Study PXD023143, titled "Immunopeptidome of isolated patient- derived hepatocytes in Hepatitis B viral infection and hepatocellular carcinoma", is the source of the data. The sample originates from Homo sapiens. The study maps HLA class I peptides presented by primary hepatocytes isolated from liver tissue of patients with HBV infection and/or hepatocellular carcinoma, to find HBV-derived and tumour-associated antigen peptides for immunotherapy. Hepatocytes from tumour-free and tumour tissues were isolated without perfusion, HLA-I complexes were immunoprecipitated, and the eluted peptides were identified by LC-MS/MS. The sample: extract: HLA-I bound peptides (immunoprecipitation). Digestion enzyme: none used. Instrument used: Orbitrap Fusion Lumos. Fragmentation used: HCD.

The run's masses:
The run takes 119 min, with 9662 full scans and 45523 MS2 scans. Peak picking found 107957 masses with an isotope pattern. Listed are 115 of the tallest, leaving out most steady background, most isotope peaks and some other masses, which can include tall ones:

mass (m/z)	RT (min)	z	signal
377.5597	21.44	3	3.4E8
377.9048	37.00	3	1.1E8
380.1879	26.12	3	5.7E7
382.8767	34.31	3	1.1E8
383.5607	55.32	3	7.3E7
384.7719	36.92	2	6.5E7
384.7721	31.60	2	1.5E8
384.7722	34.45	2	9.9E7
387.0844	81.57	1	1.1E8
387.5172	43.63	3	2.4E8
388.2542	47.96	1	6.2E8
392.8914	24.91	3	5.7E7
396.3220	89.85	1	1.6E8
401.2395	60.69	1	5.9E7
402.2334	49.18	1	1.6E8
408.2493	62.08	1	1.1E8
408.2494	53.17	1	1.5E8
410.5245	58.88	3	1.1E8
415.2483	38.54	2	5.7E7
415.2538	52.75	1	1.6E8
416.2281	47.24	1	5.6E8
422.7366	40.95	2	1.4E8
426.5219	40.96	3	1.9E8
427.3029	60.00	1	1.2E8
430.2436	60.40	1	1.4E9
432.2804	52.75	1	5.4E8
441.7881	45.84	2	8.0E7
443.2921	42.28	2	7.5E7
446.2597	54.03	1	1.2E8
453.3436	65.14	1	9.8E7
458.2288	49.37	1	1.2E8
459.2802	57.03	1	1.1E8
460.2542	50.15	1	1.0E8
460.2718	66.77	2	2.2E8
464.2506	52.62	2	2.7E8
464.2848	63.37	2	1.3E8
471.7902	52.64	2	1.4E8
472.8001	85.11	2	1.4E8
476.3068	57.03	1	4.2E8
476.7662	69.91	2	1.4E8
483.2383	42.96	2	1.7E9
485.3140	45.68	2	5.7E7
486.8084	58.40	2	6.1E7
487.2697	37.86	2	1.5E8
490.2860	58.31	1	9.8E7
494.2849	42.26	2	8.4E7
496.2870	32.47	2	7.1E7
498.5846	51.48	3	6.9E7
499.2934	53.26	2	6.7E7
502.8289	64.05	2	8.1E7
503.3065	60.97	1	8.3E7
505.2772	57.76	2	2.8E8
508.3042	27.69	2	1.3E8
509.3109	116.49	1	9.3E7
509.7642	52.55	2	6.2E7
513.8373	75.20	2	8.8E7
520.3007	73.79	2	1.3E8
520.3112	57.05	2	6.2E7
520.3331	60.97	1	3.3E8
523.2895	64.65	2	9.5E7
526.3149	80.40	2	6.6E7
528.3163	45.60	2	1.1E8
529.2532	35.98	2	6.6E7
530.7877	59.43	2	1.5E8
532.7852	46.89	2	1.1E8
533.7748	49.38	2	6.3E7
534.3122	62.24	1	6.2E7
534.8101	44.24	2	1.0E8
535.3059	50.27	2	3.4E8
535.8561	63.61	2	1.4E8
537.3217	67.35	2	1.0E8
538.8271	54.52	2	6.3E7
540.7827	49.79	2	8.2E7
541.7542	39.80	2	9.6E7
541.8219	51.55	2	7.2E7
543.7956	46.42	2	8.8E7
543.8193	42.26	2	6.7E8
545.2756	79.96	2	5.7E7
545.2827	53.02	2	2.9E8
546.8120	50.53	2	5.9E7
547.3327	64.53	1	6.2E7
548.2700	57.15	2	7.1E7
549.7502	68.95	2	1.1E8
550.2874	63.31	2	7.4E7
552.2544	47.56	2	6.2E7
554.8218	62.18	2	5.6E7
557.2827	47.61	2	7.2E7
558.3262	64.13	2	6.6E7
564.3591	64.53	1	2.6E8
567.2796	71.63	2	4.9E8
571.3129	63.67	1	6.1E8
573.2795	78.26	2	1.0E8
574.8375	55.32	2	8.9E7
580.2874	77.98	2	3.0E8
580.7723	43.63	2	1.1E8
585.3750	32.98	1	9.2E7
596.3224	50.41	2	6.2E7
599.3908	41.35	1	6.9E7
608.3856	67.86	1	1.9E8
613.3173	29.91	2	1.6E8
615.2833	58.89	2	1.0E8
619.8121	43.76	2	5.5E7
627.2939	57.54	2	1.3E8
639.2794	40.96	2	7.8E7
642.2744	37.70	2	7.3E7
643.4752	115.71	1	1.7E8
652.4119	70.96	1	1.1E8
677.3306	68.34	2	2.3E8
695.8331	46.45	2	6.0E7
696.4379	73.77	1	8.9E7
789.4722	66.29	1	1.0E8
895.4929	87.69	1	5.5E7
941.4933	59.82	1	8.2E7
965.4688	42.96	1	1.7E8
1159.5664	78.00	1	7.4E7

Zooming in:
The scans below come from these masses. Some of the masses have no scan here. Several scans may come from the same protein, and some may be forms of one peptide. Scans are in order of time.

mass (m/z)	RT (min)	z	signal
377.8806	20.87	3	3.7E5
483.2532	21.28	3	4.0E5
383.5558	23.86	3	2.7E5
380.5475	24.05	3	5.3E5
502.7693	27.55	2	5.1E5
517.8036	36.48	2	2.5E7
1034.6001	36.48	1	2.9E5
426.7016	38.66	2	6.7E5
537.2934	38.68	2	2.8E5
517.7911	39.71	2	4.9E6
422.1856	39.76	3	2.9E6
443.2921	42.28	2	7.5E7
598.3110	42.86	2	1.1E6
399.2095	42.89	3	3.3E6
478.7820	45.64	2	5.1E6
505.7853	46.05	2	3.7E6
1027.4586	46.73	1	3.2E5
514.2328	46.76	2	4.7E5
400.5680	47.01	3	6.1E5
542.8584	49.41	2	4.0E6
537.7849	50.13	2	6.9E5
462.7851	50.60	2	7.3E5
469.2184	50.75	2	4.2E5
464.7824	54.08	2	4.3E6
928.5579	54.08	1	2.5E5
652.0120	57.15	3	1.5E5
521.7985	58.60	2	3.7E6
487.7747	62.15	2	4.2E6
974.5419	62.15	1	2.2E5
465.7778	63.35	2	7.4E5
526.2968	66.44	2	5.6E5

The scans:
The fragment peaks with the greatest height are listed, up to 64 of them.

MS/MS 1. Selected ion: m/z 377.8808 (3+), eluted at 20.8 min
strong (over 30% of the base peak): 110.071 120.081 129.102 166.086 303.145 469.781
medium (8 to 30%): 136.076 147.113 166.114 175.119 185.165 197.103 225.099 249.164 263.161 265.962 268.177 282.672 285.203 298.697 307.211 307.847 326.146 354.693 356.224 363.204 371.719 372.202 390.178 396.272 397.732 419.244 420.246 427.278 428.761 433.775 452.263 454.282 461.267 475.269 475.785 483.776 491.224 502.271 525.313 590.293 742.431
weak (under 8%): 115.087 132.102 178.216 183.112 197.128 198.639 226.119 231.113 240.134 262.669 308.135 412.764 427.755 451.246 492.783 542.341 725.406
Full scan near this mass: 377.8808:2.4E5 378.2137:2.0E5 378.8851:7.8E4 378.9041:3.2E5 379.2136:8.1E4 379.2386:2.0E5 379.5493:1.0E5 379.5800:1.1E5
Putative peptide: KRKEVTSHF, almost certain, 99%
Ion assignments:
166.086,y1
303.145,y2
390.178,y3
491.224,y4
590.293,y5
502.271,y8++
285.203,b2
542.341,b4
483.776,b8++
268.177,b2-NH3
396.272,b3-NH3
198.639,b3-NH3++
525.313,b4-NH3
262.669,b4-H2O++
263.161,b4-NH3++
475.269,b8-NH3++
372.202,precursor-NH3+++
197.103,int(SH-CO)
225.099,int(SH)
308.135,int(TSH-H2O)
326.146,int(TSH)
110.071,H immonium
120.081,F immonium

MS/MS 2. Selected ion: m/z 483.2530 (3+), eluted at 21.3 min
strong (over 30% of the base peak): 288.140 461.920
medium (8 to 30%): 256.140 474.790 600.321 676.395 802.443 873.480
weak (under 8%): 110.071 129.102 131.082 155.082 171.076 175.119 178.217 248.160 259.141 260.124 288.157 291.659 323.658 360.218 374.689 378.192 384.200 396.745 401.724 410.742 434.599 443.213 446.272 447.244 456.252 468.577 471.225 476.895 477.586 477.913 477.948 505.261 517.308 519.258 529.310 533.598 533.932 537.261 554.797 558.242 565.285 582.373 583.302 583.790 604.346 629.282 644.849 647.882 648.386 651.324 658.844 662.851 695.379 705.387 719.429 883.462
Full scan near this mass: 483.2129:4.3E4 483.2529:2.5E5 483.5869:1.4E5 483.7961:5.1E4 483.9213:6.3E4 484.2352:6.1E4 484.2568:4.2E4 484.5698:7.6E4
Putative peptide: RRM(+15.99)DAPTSAAVTR, almost certain, 99%
Ion assignments:
175.119,y1
446.272,y4
517.308,y5
604.346,y6
705.387,y7
802.443,y8
401.724,y8++
873.480,y9
288.140,b4++
323.658,b5++
537.261,b10++
259.141,y2-NH3
443.213,b3-NH3
558.242,b4-NH3
629.282,b5-NH3
461.920,precursor-CH4SO+++
260.124,int(TSA)

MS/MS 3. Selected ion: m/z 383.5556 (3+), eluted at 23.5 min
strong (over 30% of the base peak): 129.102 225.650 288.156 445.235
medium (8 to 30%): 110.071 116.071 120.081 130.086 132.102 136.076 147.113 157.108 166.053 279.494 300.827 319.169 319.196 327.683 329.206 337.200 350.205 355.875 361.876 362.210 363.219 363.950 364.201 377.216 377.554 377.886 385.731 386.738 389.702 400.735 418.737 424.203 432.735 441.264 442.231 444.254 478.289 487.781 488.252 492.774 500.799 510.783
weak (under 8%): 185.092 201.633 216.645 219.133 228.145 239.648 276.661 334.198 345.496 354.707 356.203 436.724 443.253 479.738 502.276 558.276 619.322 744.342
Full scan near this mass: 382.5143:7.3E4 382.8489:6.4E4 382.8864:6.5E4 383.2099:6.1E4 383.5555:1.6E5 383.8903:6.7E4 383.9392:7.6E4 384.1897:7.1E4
Putative peptide: RRFDEGKLK, almost certain, 99%
Ion assignments:
147.113,y1
157.108,b2++
288.156,b4++
445.235,b7++
129.102,y1-H2O
130.086,y1-NH3
443.253,b3-NH3
558.276,b4-NH3
744.342,b6-NH3
436.724,b7-NH3++
492.774,b8-H2O++
377.554,precursor-H2O+++
120.081,F immonium

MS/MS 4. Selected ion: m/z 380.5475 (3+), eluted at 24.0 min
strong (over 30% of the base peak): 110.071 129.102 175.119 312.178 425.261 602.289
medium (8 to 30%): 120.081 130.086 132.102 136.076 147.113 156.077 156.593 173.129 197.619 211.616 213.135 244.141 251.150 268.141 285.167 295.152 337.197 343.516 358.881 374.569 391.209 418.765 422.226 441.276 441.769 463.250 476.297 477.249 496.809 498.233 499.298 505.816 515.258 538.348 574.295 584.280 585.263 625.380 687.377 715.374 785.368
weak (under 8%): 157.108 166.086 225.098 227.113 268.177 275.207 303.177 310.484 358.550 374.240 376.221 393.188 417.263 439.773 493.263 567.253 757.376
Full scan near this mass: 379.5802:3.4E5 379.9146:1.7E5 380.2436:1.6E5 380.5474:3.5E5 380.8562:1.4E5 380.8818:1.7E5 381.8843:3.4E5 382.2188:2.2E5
Putative peptide: QRTESIIHR, almost certain, 99%
Ion assignments:
175.119,y1
312.178,y2
156.593,y2++
425.261,y3
213.135,y3++
538.348,y4
625.380,y5
285.167,b2
515.258,b4
602.289,b5
715.374,b6
157.108,y1-H2O
295.152,y2-NH3
268.141,b2-NH3
498.233,b4-NH3
584.280,b5-H2O
585.263,b5-NH3
574.295,a5
687.377,a6
251.150,int(IH)
110.071,H immonium

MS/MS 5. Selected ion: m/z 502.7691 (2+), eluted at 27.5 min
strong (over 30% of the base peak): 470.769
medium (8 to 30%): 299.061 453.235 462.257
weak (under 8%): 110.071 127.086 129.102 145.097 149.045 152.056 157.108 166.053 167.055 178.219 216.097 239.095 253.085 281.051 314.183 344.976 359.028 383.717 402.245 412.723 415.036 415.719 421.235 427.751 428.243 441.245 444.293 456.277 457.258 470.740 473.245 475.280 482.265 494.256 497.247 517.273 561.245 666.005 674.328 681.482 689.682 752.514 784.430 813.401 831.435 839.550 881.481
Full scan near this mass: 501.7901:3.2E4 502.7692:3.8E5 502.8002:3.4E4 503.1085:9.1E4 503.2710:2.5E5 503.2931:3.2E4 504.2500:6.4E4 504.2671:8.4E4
Putative peptide: RQM(+15.99)EIRGV, highly likely, 90%
Ion assignments:
444.293,y4
561.245,b4
674.328,b5
415.719,b6++
314.183,y3-NH3
784.430,y7-CH4SO
497.247,b4-CH4SO
813.401,b6-NH3
470.769,precursor-CH4SO++
494.256,precursor-NH3++

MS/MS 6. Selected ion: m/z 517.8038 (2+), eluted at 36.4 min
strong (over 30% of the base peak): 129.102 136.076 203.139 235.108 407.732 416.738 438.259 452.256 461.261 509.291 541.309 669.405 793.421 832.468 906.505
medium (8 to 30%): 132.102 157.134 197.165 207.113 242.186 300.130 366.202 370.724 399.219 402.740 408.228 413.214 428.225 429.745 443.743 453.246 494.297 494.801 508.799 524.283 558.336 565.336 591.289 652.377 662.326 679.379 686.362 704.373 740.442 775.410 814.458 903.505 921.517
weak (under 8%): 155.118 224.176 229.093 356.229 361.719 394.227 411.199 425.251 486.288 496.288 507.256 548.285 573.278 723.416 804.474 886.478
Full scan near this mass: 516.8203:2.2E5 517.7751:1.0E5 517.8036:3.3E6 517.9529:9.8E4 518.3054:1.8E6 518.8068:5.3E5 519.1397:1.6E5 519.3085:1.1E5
Putative peptide: KLNNAKYAI, almost certain, 99%
Ion assignments:
132.102,y1
203.139,y2
366.202,y3
494.297,y4
565.336,y5
679.379,y6
793.421,y7
906.505,y8
242.186,b2
356.229,b3
541.309,b5
669.405,b6
832.468,b7
416.738,b7++
903.505,b8
452.256,b8++
224.176,b2-H2O
453.246,b4-NH3
524.283,b5-NH3
652.377,b6-NH3
814.458,b7-H2O
407.732,b7-H2O++
408.228,b7-NH3++
886.478,b8-NH3
443.743,b8-NH3++
804.474,a7
508.799,precursor-H2O++
509.291,precursor-NH3++
207.113,int(YA-CO)
229.093,int(NN)
235.108,int(YA)
300.130,int(NNA)
413.214,int(LNNA)
428.225,int(NNAK)
136.076,Y immonium

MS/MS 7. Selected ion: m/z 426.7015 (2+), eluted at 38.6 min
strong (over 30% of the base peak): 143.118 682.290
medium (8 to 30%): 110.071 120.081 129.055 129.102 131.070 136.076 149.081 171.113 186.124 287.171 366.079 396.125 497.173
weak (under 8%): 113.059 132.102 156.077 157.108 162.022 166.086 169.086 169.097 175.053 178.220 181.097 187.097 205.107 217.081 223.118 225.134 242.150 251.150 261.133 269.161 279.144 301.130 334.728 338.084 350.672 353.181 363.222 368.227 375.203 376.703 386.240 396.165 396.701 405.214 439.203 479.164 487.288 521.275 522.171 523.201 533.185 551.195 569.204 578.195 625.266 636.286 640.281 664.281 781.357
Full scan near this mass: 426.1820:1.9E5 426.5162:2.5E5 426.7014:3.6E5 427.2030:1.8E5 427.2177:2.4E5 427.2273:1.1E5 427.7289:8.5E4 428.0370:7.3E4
Putative peptide: unassigned

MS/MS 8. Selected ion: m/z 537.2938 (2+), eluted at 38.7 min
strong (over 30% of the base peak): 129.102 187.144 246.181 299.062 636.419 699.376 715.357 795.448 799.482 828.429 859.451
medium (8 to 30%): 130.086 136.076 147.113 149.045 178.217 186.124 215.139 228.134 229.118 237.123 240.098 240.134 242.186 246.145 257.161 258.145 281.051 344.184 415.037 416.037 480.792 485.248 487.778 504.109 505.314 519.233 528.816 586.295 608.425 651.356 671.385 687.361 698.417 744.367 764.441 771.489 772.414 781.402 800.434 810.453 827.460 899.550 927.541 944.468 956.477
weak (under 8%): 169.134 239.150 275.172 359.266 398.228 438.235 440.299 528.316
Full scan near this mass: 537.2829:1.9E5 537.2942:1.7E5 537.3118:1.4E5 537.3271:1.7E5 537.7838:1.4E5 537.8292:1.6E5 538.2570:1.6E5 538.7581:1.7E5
Putative peptide: TLSSIRHM(+15.99)I, about even, 50%
Ion assignments:
772.414,y6
859.451,y7
215.139,b2
795.448,b7
398.228,b7++
187.144,a2

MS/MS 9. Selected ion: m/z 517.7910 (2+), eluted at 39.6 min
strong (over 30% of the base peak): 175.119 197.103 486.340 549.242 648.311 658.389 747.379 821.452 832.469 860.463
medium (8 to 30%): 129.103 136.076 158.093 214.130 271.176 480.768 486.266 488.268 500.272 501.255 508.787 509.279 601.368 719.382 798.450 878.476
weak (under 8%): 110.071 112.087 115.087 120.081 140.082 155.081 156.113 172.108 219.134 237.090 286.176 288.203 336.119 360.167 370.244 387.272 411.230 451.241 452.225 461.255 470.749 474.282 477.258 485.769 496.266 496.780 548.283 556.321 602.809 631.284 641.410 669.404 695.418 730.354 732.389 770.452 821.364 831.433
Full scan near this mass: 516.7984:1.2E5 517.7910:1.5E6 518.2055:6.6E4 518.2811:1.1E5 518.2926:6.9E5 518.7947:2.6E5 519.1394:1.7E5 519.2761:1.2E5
Putative peptide: GRYGDVVLR, almost certain, 99%
Ion assignments:
175.119,y1
288.203,y2
387.272,y3
486.340,y4
601.368,y5
658.389,y6
821.452,y7
411.230,y7++
214.130,b2
549.242,b5
648.311,b6
747.379,b7
860.463,b8
158.093,y1-NH3
271.176,y2-NH3
370.244,y3-NH3
480.768,y8-NH3++
197.103,b2-NH3
360.167,b3-NH3
631.284,b6-NH3
730.354,b7-NH3
719.382,a7
832.469,a8
508.787,precursor-H2O++
509.279,precursor-NH3++
336.119,int(YGD)
112.087,R-NH3 immonium
136.076,Y immonium

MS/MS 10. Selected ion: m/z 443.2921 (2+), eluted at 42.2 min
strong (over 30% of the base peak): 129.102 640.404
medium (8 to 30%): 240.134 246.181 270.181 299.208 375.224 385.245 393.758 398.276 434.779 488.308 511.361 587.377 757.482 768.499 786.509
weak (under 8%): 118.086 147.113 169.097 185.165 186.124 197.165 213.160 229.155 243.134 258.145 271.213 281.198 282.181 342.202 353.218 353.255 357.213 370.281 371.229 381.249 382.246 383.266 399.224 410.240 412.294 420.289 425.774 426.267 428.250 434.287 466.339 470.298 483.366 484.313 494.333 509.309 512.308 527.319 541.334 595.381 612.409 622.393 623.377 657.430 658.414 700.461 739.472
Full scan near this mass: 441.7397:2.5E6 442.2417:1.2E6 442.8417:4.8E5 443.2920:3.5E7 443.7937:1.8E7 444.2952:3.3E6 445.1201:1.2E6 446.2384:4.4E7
Putative peptide: KGIVLEKV, almost certain, 98%
Ion assignments:
118.086,y1
246.181,y2
375.224,y3
488.308,y4
587.377,y5
700.461,y6
757.482,y7
186.124,b2
299.208,b3
398.276,b4
511.361,b5
640.404,b6
768.499,b7
229.155,y2-NH3
357.213,y3-H2O
470.298,y4-H2O
739.472,y7-H2O
169.097,b2-NH3
281.198,b3-H2O
282.181,b3-NH3
381.249,b4-NH3
494.333,b5-NH3
622.393,b6-H2O
623.377,b6-NH3
271.213,a3
370.281,a4
483.366,a5
612.409,a6
434.287,precursor-H2O++
434.779,precursor-NH3++
185.165,int(IV-CO)
213.160,int(IV)
240.134,int(EK-H2O)
243.134,int(LE)
258.145,int(EK)
270.181,int(GIV)
342.202,int(VLE)
353.218,int(LEK-H2O)
371.229,int(LEK)
383.266,int(GIVL)

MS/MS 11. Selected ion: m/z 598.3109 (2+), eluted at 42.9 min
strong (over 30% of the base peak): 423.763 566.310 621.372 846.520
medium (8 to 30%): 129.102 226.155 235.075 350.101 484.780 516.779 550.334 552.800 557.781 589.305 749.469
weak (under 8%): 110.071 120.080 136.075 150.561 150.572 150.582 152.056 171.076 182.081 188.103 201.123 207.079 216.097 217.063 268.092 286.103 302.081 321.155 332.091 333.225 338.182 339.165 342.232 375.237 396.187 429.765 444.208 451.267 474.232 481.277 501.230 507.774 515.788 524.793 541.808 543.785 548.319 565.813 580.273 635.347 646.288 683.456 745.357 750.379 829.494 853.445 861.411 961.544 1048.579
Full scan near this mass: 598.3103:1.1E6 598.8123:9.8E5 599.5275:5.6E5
Putative peptide: M(+15.99)SDPKAVLRY, almost certain, 99%
Ion assignments:
182.081,y1
338.182,y2
451.267,y3
550.334,y4
621.372,y5
749.469,y6
375.237,y6++
846.520,y7
423.763,y7++
961.544,y8
481.277,y8++
1048.579,y9
524.793,y9++
235.075,b2
350.101,b3
646.288,b6
745.357,b7
507.774,b9++
321.155,y2-NH3
829.494,y7-NH3
515.788,y9-H2O++
171.076,b2-CH4SO
217.063,b2-H2O
286.103,b3-CH4SO
332.091,b3-H2O
207.079,a2
566.310,precursor-CH4SO++
589.305,precursor-H2O++
226.155,int(PK)
136.075,Y immonium

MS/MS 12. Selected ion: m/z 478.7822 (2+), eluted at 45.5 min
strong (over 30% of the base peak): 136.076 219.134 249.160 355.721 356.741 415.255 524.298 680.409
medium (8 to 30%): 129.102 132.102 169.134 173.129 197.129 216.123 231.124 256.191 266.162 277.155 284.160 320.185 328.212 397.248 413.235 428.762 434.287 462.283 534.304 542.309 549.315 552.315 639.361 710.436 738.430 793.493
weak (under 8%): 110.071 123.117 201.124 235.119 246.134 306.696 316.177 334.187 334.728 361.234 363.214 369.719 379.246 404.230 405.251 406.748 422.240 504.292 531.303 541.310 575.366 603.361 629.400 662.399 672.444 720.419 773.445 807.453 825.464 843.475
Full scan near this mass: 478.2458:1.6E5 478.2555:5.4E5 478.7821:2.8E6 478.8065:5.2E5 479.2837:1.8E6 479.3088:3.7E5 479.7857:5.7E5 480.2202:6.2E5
Putative peptide: YIKHPVSL, almost certain, 99%
Ion assignments:
132.102,y1
219.134,y2
415.255,y4
552.315,y5
680.409,y6
793.493,y7
397.248,y7++
277.155,b2
405.251,b3
542.309,b4
639.361,b5
320.185,b5++
738.430,b6
369.719,b6++
825.464,b7
413.235,b7++
201.124,y2-H2O
534.304,y5-H2O
662.399,y6-H2O
524.298,b4-H2O
720.419,b6-H2O
807.453,b7-H2O
404.230,b7-H2O++
249.160,a2
710.436,a6
169.134,int(PV-CO)
197.129,int(PV)
235.119,int(HP)
266.162,int(KH)
284.160,int(PVS)
334.187,int(HPV)
363.214,int(KHP)
379.246,int(IKH)
462.283,int(KHPV)
110.071,H immonium
136.076,Y immonium

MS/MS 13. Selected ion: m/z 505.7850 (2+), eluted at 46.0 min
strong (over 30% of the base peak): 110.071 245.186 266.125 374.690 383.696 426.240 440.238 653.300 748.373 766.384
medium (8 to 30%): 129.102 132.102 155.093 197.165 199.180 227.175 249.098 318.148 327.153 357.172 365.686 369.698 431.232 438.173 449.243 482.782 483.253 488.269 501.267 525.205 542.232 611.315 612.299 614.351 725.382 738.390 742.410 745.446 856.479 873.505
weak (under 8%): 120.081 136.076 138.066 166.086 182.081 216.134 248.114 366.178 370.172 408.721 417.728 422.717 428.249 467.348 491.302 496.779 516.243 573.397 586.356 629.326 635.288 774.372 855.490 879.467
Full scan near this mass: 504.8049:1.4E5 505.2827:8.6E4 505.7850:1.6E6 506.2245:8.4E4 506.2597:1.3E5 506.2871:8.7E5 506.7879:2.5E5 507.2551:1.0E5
Putative peptide: HQGDSKLLI, almost certain, 99%
Ion assignments:
132.102,y1
245.186,y2
573.397,y5
745.446,y7
873.505,y8
266.125,b2
438.173,b4
525.205,b5
653.300,b6
327.153,b6++
766.384,b7
383.696,b7++
879.467,b8
440.238,b8++
227.175,y2-H2O
855.490,y8-H2O
856.479,y8-NH3
428.249,y8-H2O++
248.114,b2-H2O
249.098,b2-NH3
635.288,b6-H2O
318.148,b6-H2O++
748.373,b7-H2O
374.690,b7-H2O++
431.232,b8-H2O++
738.390,a7
496.779,precursor-H2O++
216.134,int(SK)
110.071,H immonium

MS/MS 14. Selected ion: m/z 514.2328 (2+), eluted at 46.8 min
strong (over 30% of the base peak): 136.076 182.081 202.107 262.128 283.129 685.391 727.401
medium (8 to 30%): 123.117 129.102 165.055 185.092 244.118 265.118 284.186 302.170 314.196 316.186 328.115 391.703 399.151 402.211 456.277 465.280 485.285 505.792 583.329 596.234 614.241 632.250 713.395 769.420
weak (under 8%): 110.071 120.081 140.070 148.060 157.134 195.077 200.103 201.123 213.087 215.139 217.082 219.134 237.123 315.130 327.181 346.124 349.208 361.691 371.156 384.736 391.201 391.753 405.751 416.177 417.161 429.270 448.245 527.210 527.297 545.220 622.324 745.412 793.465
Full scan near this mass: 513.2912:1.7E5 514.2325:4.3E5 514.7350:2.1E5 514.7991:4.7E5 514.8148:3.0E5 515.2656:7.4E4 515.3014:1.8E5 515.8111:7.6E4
Putative peptide: ETDAQSITY, almost certain, 99%
Ion assignments:
182.081,y1
283.129,y2
346.124,b3
417.161,b4
545.220,b5
632.250,b6
265.118,y2-H2O
213.087,b2-H2O
328.115,b3-H2O
399.151,b4-H2O
527.210,b5-H2O
614.241,b6-H2O
302.170,int(SIT)
315.130,int(DAQ)
416.177,int(TDAQ)
136.076,Y immonium

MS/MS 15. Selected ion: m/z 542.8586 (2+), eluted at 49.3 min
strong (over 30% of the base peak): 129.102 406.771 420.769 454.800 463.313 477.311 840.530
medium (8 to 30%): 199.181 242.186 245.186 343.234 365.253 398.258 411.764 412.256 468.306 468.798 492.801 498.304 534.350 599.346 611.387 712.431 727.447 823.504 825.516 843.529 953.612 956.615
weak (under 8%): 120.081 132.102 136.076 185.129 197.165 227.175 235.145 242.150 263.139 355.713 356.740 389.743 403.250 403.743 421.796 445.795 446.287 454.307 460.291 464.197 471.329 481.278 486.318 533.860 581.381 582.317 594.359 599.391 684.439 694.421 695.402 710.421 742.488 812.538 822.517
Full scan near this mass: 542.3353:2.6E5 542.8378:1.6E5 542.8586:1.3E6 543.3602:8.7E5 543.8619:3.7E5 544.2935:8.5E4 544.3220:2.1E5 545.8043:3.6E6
Putative peptide: KLTKQQLIL, almost certain, 99%
Ion assignments:
132.102,y1
245.186,y2
742.488,y6
843.529,y7
956.615,y8
242.186,b2
343.234,b3
471.329,b4
599.391,b5
727.447,b6
840.530,b7
420.769,b7++
953.612,b8
477.311,b8++
227.175,y2-H2O
825.516,y7-H2O
454.307,b4-NH3
581.381,b5-H2O
710.421,b6-NH3
355.713,b6-NH3++
822.517,b7-H2O
823.504,b7-NH3
411.764,b7-H2O++
412.256,b7-NH3++
468.306,b8-H2O++
468.798,b8-NH3++
812.538,a7
534.350,precursor-NH3++
242.150,int(QL)
498.304,int(KQQL)

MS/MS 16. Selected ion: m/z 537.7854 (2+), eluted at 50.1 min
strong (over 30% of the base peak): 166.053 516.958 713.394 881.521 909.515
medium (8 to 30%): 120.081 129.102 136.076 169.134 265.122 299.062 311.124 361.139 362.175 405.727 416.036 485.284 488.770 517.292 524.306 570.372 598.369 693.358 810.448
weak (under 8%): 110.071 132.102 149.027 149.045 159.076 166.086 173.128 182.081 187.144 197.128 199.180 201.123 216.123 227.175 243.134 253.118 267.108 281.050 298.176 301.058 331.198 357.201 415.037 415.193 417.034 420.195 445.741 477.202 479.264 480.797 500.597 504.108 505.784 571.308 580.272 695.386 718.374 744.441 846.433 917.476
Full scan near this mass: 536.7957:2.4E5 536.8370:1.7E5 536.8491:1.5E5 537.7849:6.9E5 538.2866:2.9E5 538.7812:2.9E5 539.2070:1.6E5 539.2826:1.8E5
Putative peptide: SRLQIDPVM(+15.99), almost certain, 99%
Ion assignments:
166.053,y1
265.122,y2
362.175,y3
477.202,y4
485.284,b4
598.369,b5
713.394,b6
357.201,b6++
810.448,b7
405.727,b7++
909.515,b8
201.123,y2-CH4SO
298.176,y3-CH4SO
695.386,b6-H2O
570.372,a5
881.521,a8
505.784,precursor-CH4SO++
169.134,int(PV-CO)
197.128,int(PV)

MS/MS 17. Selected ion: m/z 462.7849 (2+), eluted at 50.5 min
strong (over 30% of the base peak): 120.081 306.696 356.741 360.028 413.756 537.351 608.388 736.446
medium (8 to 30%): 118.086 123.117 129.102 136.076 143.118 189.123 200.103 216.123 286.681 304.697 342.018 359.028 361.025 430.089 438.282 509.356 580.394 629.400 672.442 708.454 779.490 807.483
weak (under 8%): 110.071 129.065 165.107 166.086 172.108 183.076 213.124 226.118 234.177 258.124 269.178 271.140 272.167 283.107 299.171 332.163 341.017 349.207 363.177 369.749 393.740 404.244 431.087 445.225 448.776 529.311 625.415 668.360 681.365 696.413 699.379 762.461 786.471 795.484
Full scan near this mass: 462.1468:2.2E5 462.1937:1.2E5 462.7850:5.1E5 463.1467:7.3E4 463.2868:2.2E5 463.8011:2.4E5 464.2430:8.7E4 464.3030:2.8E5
Putative peptide: RLPAVAQAV, almost certain, 99%
Ion assignments:
118.086,y1
189.123,y2
438.282,b4
537.351,b5
269.178,b5++
608.388,b6
304.697,b6++
736.446,b7
807.483,b8
404.244,b8++
299.171,y3-H2O
509.356,a5
580.394,a6
708.454,a7
779.490,a8
271.140,int(AQA)

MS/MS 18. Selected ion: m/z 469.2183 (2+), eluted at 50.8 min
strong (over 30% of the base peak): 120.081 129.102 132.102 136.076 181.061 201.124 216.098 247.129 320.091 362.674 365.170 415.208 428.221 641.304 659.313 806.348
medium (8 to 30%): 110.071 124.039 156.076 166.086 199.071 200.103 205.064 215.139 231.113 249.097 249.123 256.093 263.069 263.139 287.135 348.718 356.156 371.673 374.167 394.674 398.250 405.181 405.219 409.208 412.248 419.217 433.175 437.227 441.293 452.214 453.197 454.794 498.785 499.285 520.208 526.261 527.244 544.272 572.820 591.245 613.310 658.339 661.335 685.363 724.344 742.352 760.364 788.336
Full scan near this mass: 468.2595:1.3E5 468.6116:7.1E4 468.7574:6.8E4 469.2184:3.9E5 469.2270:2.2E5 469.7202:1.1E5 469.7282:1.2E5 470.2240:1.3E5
Putative peptide: SQASLGM(+15.99)DI, almost certain, 99%
Ion assignments:
132.102,y1
247.129,y2
216.098,b2
287.135,b3
374.167,b4
544.272,b6
433.175,y4-H2O
658.339,y7-CH4SO
199.071,b2-NH3
356.156,b4-H2O
526.261,b6-H2O
527.244,b6-NH3
320.091,int(GM(+15.99)D)
405.181,int(SLGM(+15.99))

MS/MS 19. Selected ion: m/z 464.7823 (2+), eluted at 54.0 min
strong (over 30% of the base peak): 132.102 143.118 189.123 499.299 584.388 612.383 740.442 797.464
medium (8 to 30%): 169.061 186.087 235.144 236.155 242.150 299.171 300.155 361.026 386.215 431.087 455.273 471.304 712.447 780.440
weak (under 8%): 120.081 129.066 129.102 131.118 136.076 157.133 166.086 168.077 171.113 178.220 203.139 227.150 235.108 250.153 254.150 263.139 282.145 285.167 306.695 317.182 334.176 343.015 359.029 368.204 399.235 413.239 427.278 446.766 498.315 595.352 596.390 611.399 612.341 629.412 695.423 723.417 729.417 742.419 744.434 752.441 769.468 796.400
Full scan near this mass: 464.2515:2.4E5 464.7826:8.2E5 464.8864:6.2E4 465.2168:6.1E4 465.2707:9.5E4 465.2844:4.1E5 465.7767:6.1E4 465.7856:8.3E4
Putative peptide: RQTIIQGI, almost certain, 98%
Ion assignments:
132.102,y1
189.123,y2
317.182,y3
285.167,b2
386.215,b3
499.299,b4
250.153,b4++
612.383,b5
306.695,b5++
740.442,b6
797.464,b7
399.235,b7++
171.113,y2-H2O
299.171,y3-H2O
300.155,y3-NH3
413.239,y4-NH3
368.204,b3-H2O
595.352,b5-NH3
723.417,b6-NH3
780.440,b7-NH3
471.304,a4
584.388,a5
712.447,a6
769.468,a7
186.087,int(QG)
242.150,int(IQ)

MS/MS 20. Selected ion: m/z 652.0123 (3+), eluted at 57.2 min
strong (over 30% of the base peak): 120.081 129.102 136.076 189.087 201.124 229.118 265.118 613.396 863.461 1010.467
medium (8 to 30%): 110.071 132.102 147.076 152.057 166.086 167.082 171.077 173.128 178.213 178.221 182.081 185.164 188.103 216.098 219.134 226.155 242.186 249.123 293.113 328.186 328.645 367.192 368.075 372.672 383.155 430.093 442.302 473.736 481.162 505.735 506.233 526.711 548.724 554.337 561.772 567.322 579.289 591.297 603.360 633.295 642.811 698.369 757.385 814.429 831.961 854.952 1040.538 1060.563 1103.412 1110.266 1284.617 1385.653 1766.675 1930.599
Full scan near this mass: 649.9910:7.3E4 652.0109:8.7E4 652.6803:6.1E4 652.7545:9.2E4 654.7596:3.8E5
Putative peptide: VEVIKTPM(+15.99)TSQKTFESL, almost certain, 99%
Ion assignments:
132.102,y1
219.134,y2
1284.617,y11
642.811,y11++
1385.653,y12
757.385,y13++
863.461,y15++
229.118,b2
328.186,b3
854.952,y15-NH3++
201.124,a2
442.302,int(VIKT)
120.081,F immonium

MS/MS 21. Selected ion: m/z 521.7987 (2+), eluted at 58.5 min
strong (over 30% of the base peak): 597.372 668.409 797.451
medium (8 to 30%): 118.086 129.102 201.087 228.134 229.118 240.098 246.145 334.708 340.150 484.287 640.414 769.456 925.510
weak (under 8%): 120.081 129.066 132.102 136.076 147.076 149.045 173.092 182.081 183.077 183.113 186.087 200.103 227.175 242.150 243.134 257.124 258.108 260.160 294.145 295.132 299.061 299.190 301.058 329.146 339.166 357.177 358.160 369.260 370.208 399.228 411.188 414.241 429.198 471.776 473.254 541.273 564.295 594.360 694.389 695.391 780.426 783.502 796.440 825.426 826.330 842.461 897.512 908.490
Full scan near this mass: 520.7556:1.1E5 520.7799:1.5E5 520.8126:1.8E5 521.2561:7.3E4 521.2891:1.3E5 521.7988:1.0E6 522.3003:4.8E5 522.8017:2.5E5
Putative peptide: RVLDLAEQV, almost certain, 99%
Ion assignments:
118.086,y1
246.145,y2
369.260,b3
484.287,b4
597.372,b5
299.190,b5++
668.409,b6
334.708,b6++
797.451,b7
399.228,b7++
925.510,b8
228.134,y2-H2O
229.118,y2-NH3
357.177,y3-H2O
358.160,y3-NH3
429.198,y4-NH3
780.426,b7-NH3
908.490,b8-NH3
640.414,a6
769.456,a7
897.512,a8
173.092,int(AE-CO)
183.077,int(AE-H2O)
201.087,int(AE)
240.098,int(EQ-H2O)
258.108,int(EQ)
329.146,int(AEQ)

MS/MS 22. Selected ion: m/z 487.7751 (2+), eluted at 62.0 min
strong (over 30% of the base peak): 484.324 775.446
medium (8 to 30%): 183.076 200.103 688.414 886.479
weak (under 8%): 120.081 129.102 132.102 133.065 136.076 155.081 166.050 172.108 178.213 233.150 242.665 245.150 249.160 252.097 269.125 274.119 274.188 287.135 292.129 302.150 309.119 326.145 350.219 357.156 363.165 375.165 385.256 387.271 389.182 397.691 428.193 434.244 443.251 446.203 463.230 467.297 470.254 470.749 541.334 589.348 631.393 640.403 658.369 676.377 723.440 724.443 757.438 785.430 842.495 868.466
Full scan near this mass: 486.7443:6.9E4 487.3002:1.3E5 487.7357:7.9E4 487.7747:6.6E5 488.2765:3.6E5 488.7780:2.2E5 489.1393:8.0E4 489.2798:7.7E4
Putative peptide: AQSGFPLRV, almost certain, 99%
Ion assignments:
274.188,y2
387.271,y3
484.324,y4
242.665,y4++
631.393,y5
688.414,y6
775.446,y7
200.103,b2
287.135,b3
467.297,y4-NH3
757.438,y7-H2O
886.479,y8-NH3
443.251,y8-H2O++
183.076,b2-NH3
269.125,b3-H2O
326.145,b4-H2O
172.108,a2
274.119,int(SGF-H2O)
292.129,int(SGF)
302.150,int(GFP)
389.182,int(SGFP)
120.081,F immonium

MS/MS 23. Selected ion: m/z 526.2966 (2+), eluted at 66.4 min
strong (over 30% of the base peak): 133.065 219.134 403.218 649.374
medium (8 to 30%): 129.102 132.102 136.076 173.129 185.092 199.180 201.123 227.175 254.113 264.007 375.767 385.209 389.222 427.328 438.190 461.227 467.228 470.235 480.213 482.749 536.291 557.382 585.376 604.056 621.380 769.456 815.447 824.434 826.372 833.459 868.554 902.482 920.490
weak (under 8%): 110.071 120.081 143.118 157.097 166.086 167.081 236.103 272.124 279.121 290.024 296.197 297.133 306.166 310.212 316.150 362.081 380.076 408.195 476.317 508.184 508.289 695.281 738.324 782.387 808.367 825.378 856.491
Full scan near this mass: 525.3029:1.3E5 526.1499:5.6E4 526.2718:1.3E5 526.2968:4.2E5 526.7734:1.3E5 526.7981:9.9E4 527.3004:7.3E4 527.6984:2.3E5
Putative peptide: KM(+15.99)IFIPSSI, almost certain, 99%
Ion assignments:
132.102,y1
219.134,y2
306.166,y3
403.218,y4
389.222,b3
536.291,b4
649.374,b5
833.459,b7
920.490,b8
201.123,y2-H2O
385.209,y4-H2O
585.376,b5-CH4SO
769.456,b7-CH4SO
815.447,b7-H2O
856.491,b8-CH4SO
902.482,b8-H2O
621.380,a5
157.097,int(PS-CO)
167.081,int(PS-H2O)
185.092,int(PS)
254.113,int(PSS-H2O)
272.124,int(PSS)
408.195,int(M(+15.99)IF)
120.081,F immonium

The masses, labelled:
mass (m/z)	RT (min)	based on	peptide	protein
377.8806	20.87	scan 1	KRKEVTSHF	TXLNA
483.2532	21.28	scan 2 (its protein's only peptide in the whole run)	RRM(+15.99)DAPTSAAVTR	AKR7A3 (or a close relative) (rests on one peptide)
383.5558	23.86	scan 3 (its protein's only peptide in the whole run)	RRFDEGKLK	CNN3 (rests on one peptide)
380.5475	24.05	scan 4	QRTESIIHR	SERPINF1
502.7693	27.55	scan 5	RQM(+15.99)EIRGV	LRP1
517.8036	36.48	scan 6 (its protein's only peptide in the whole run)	KLNNAKYAI	LCP1 (or a close relative) (rests on one peptide)
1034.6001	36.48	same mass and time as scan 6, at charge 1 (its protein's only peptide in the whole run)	KLNNAKYAI	LCP1 (or a close relative) (rests on one peptide)
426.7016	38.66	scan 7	unknown	-
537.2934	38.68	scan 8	TLSSIRHM(+15.99)I (uncertain)	RPL28, if the peptide is right
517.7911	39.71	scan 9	GRYGDVVLR	TFR2
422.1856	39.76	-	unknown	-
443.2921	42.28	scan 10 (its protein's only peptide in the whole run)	KGIVLEKV	RPS23 (rests on one peptide)
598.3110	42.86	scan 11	M(+15.99)SDPKAVLRY	SERPINF1
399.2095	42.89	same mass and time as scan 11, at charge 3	M(+15.99)SDPKAVLRY	SERPINF1
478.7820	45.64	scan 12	YIKHPVSL	PSMD8
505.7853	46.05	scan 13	HQGDSKLLI	TBC1D15
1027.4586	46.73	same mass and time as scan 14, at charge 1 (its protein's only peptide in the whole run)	ETDAQSITY	ENTREP3 (rests on one peptide)
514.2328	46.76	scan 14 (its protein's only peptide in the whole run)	ETDAQSITY	ENTREP3 (rests on one peptide)
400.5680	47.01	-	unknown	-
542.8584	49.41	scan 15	KLTKQQLIL	PSMD8
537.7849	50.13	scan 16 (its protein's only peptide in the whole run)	SRLQIDPVM(+15.99)	ZC3H14 (rests on one peptide)
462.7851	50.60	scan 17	RLPAVAQAV	TFR2
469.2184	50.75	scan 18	SQASLGM(+15.99)DI	DAPK1
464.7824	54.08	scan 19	RQTIIQGI	LRP1
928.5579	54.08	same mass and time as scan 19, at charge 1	RQTIIQGI	LRP1
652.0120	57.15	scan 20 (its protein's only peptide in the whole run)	VEVIKTPM(+15.99)TSQKTFESL	HADH (rests on one peptide)
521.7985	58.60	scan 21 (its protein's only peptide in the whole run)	RVLDLAEQV	RBM17 (rests on one peptide)
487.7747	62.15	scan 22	AQSGFPLRV	REPS1
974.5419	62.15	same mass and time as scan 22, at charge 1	AQSGFPLRV	REPS1
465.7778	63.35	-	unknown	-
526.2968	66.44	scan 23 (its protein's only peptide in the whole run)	KM(+15.99)IFIPSSI	HSD17B11 (rests on one peptide)

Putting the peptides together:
- Scans 4 and 11: 2 peptides of Pigment epithelium-derived factor (SERPINF1, P36955). These scans cover residues 98-106 and 244-253 of its 418 residues.
- Scans 5 and 19: 2 peptides of Prolow-density lipoprotein receptor-related protein 1 (LRP1, Q07954). These scans cover residues 401-408 and 1589-1596 of its 4544 residues.
- Scans 9 and 17: 2 peptides of Transferrin receptor protein 2 (TFR2, Q9UP52). These scans cover residues 614-622 and 644-652 of its 801 residues.
- Scans 12 and 15: 2 peptides of 26S proteasome non-ATPase regulatory subunit 8 (PSMD8, P48556). These scans cover residues 135-143 and 225-232 of its 350 residues.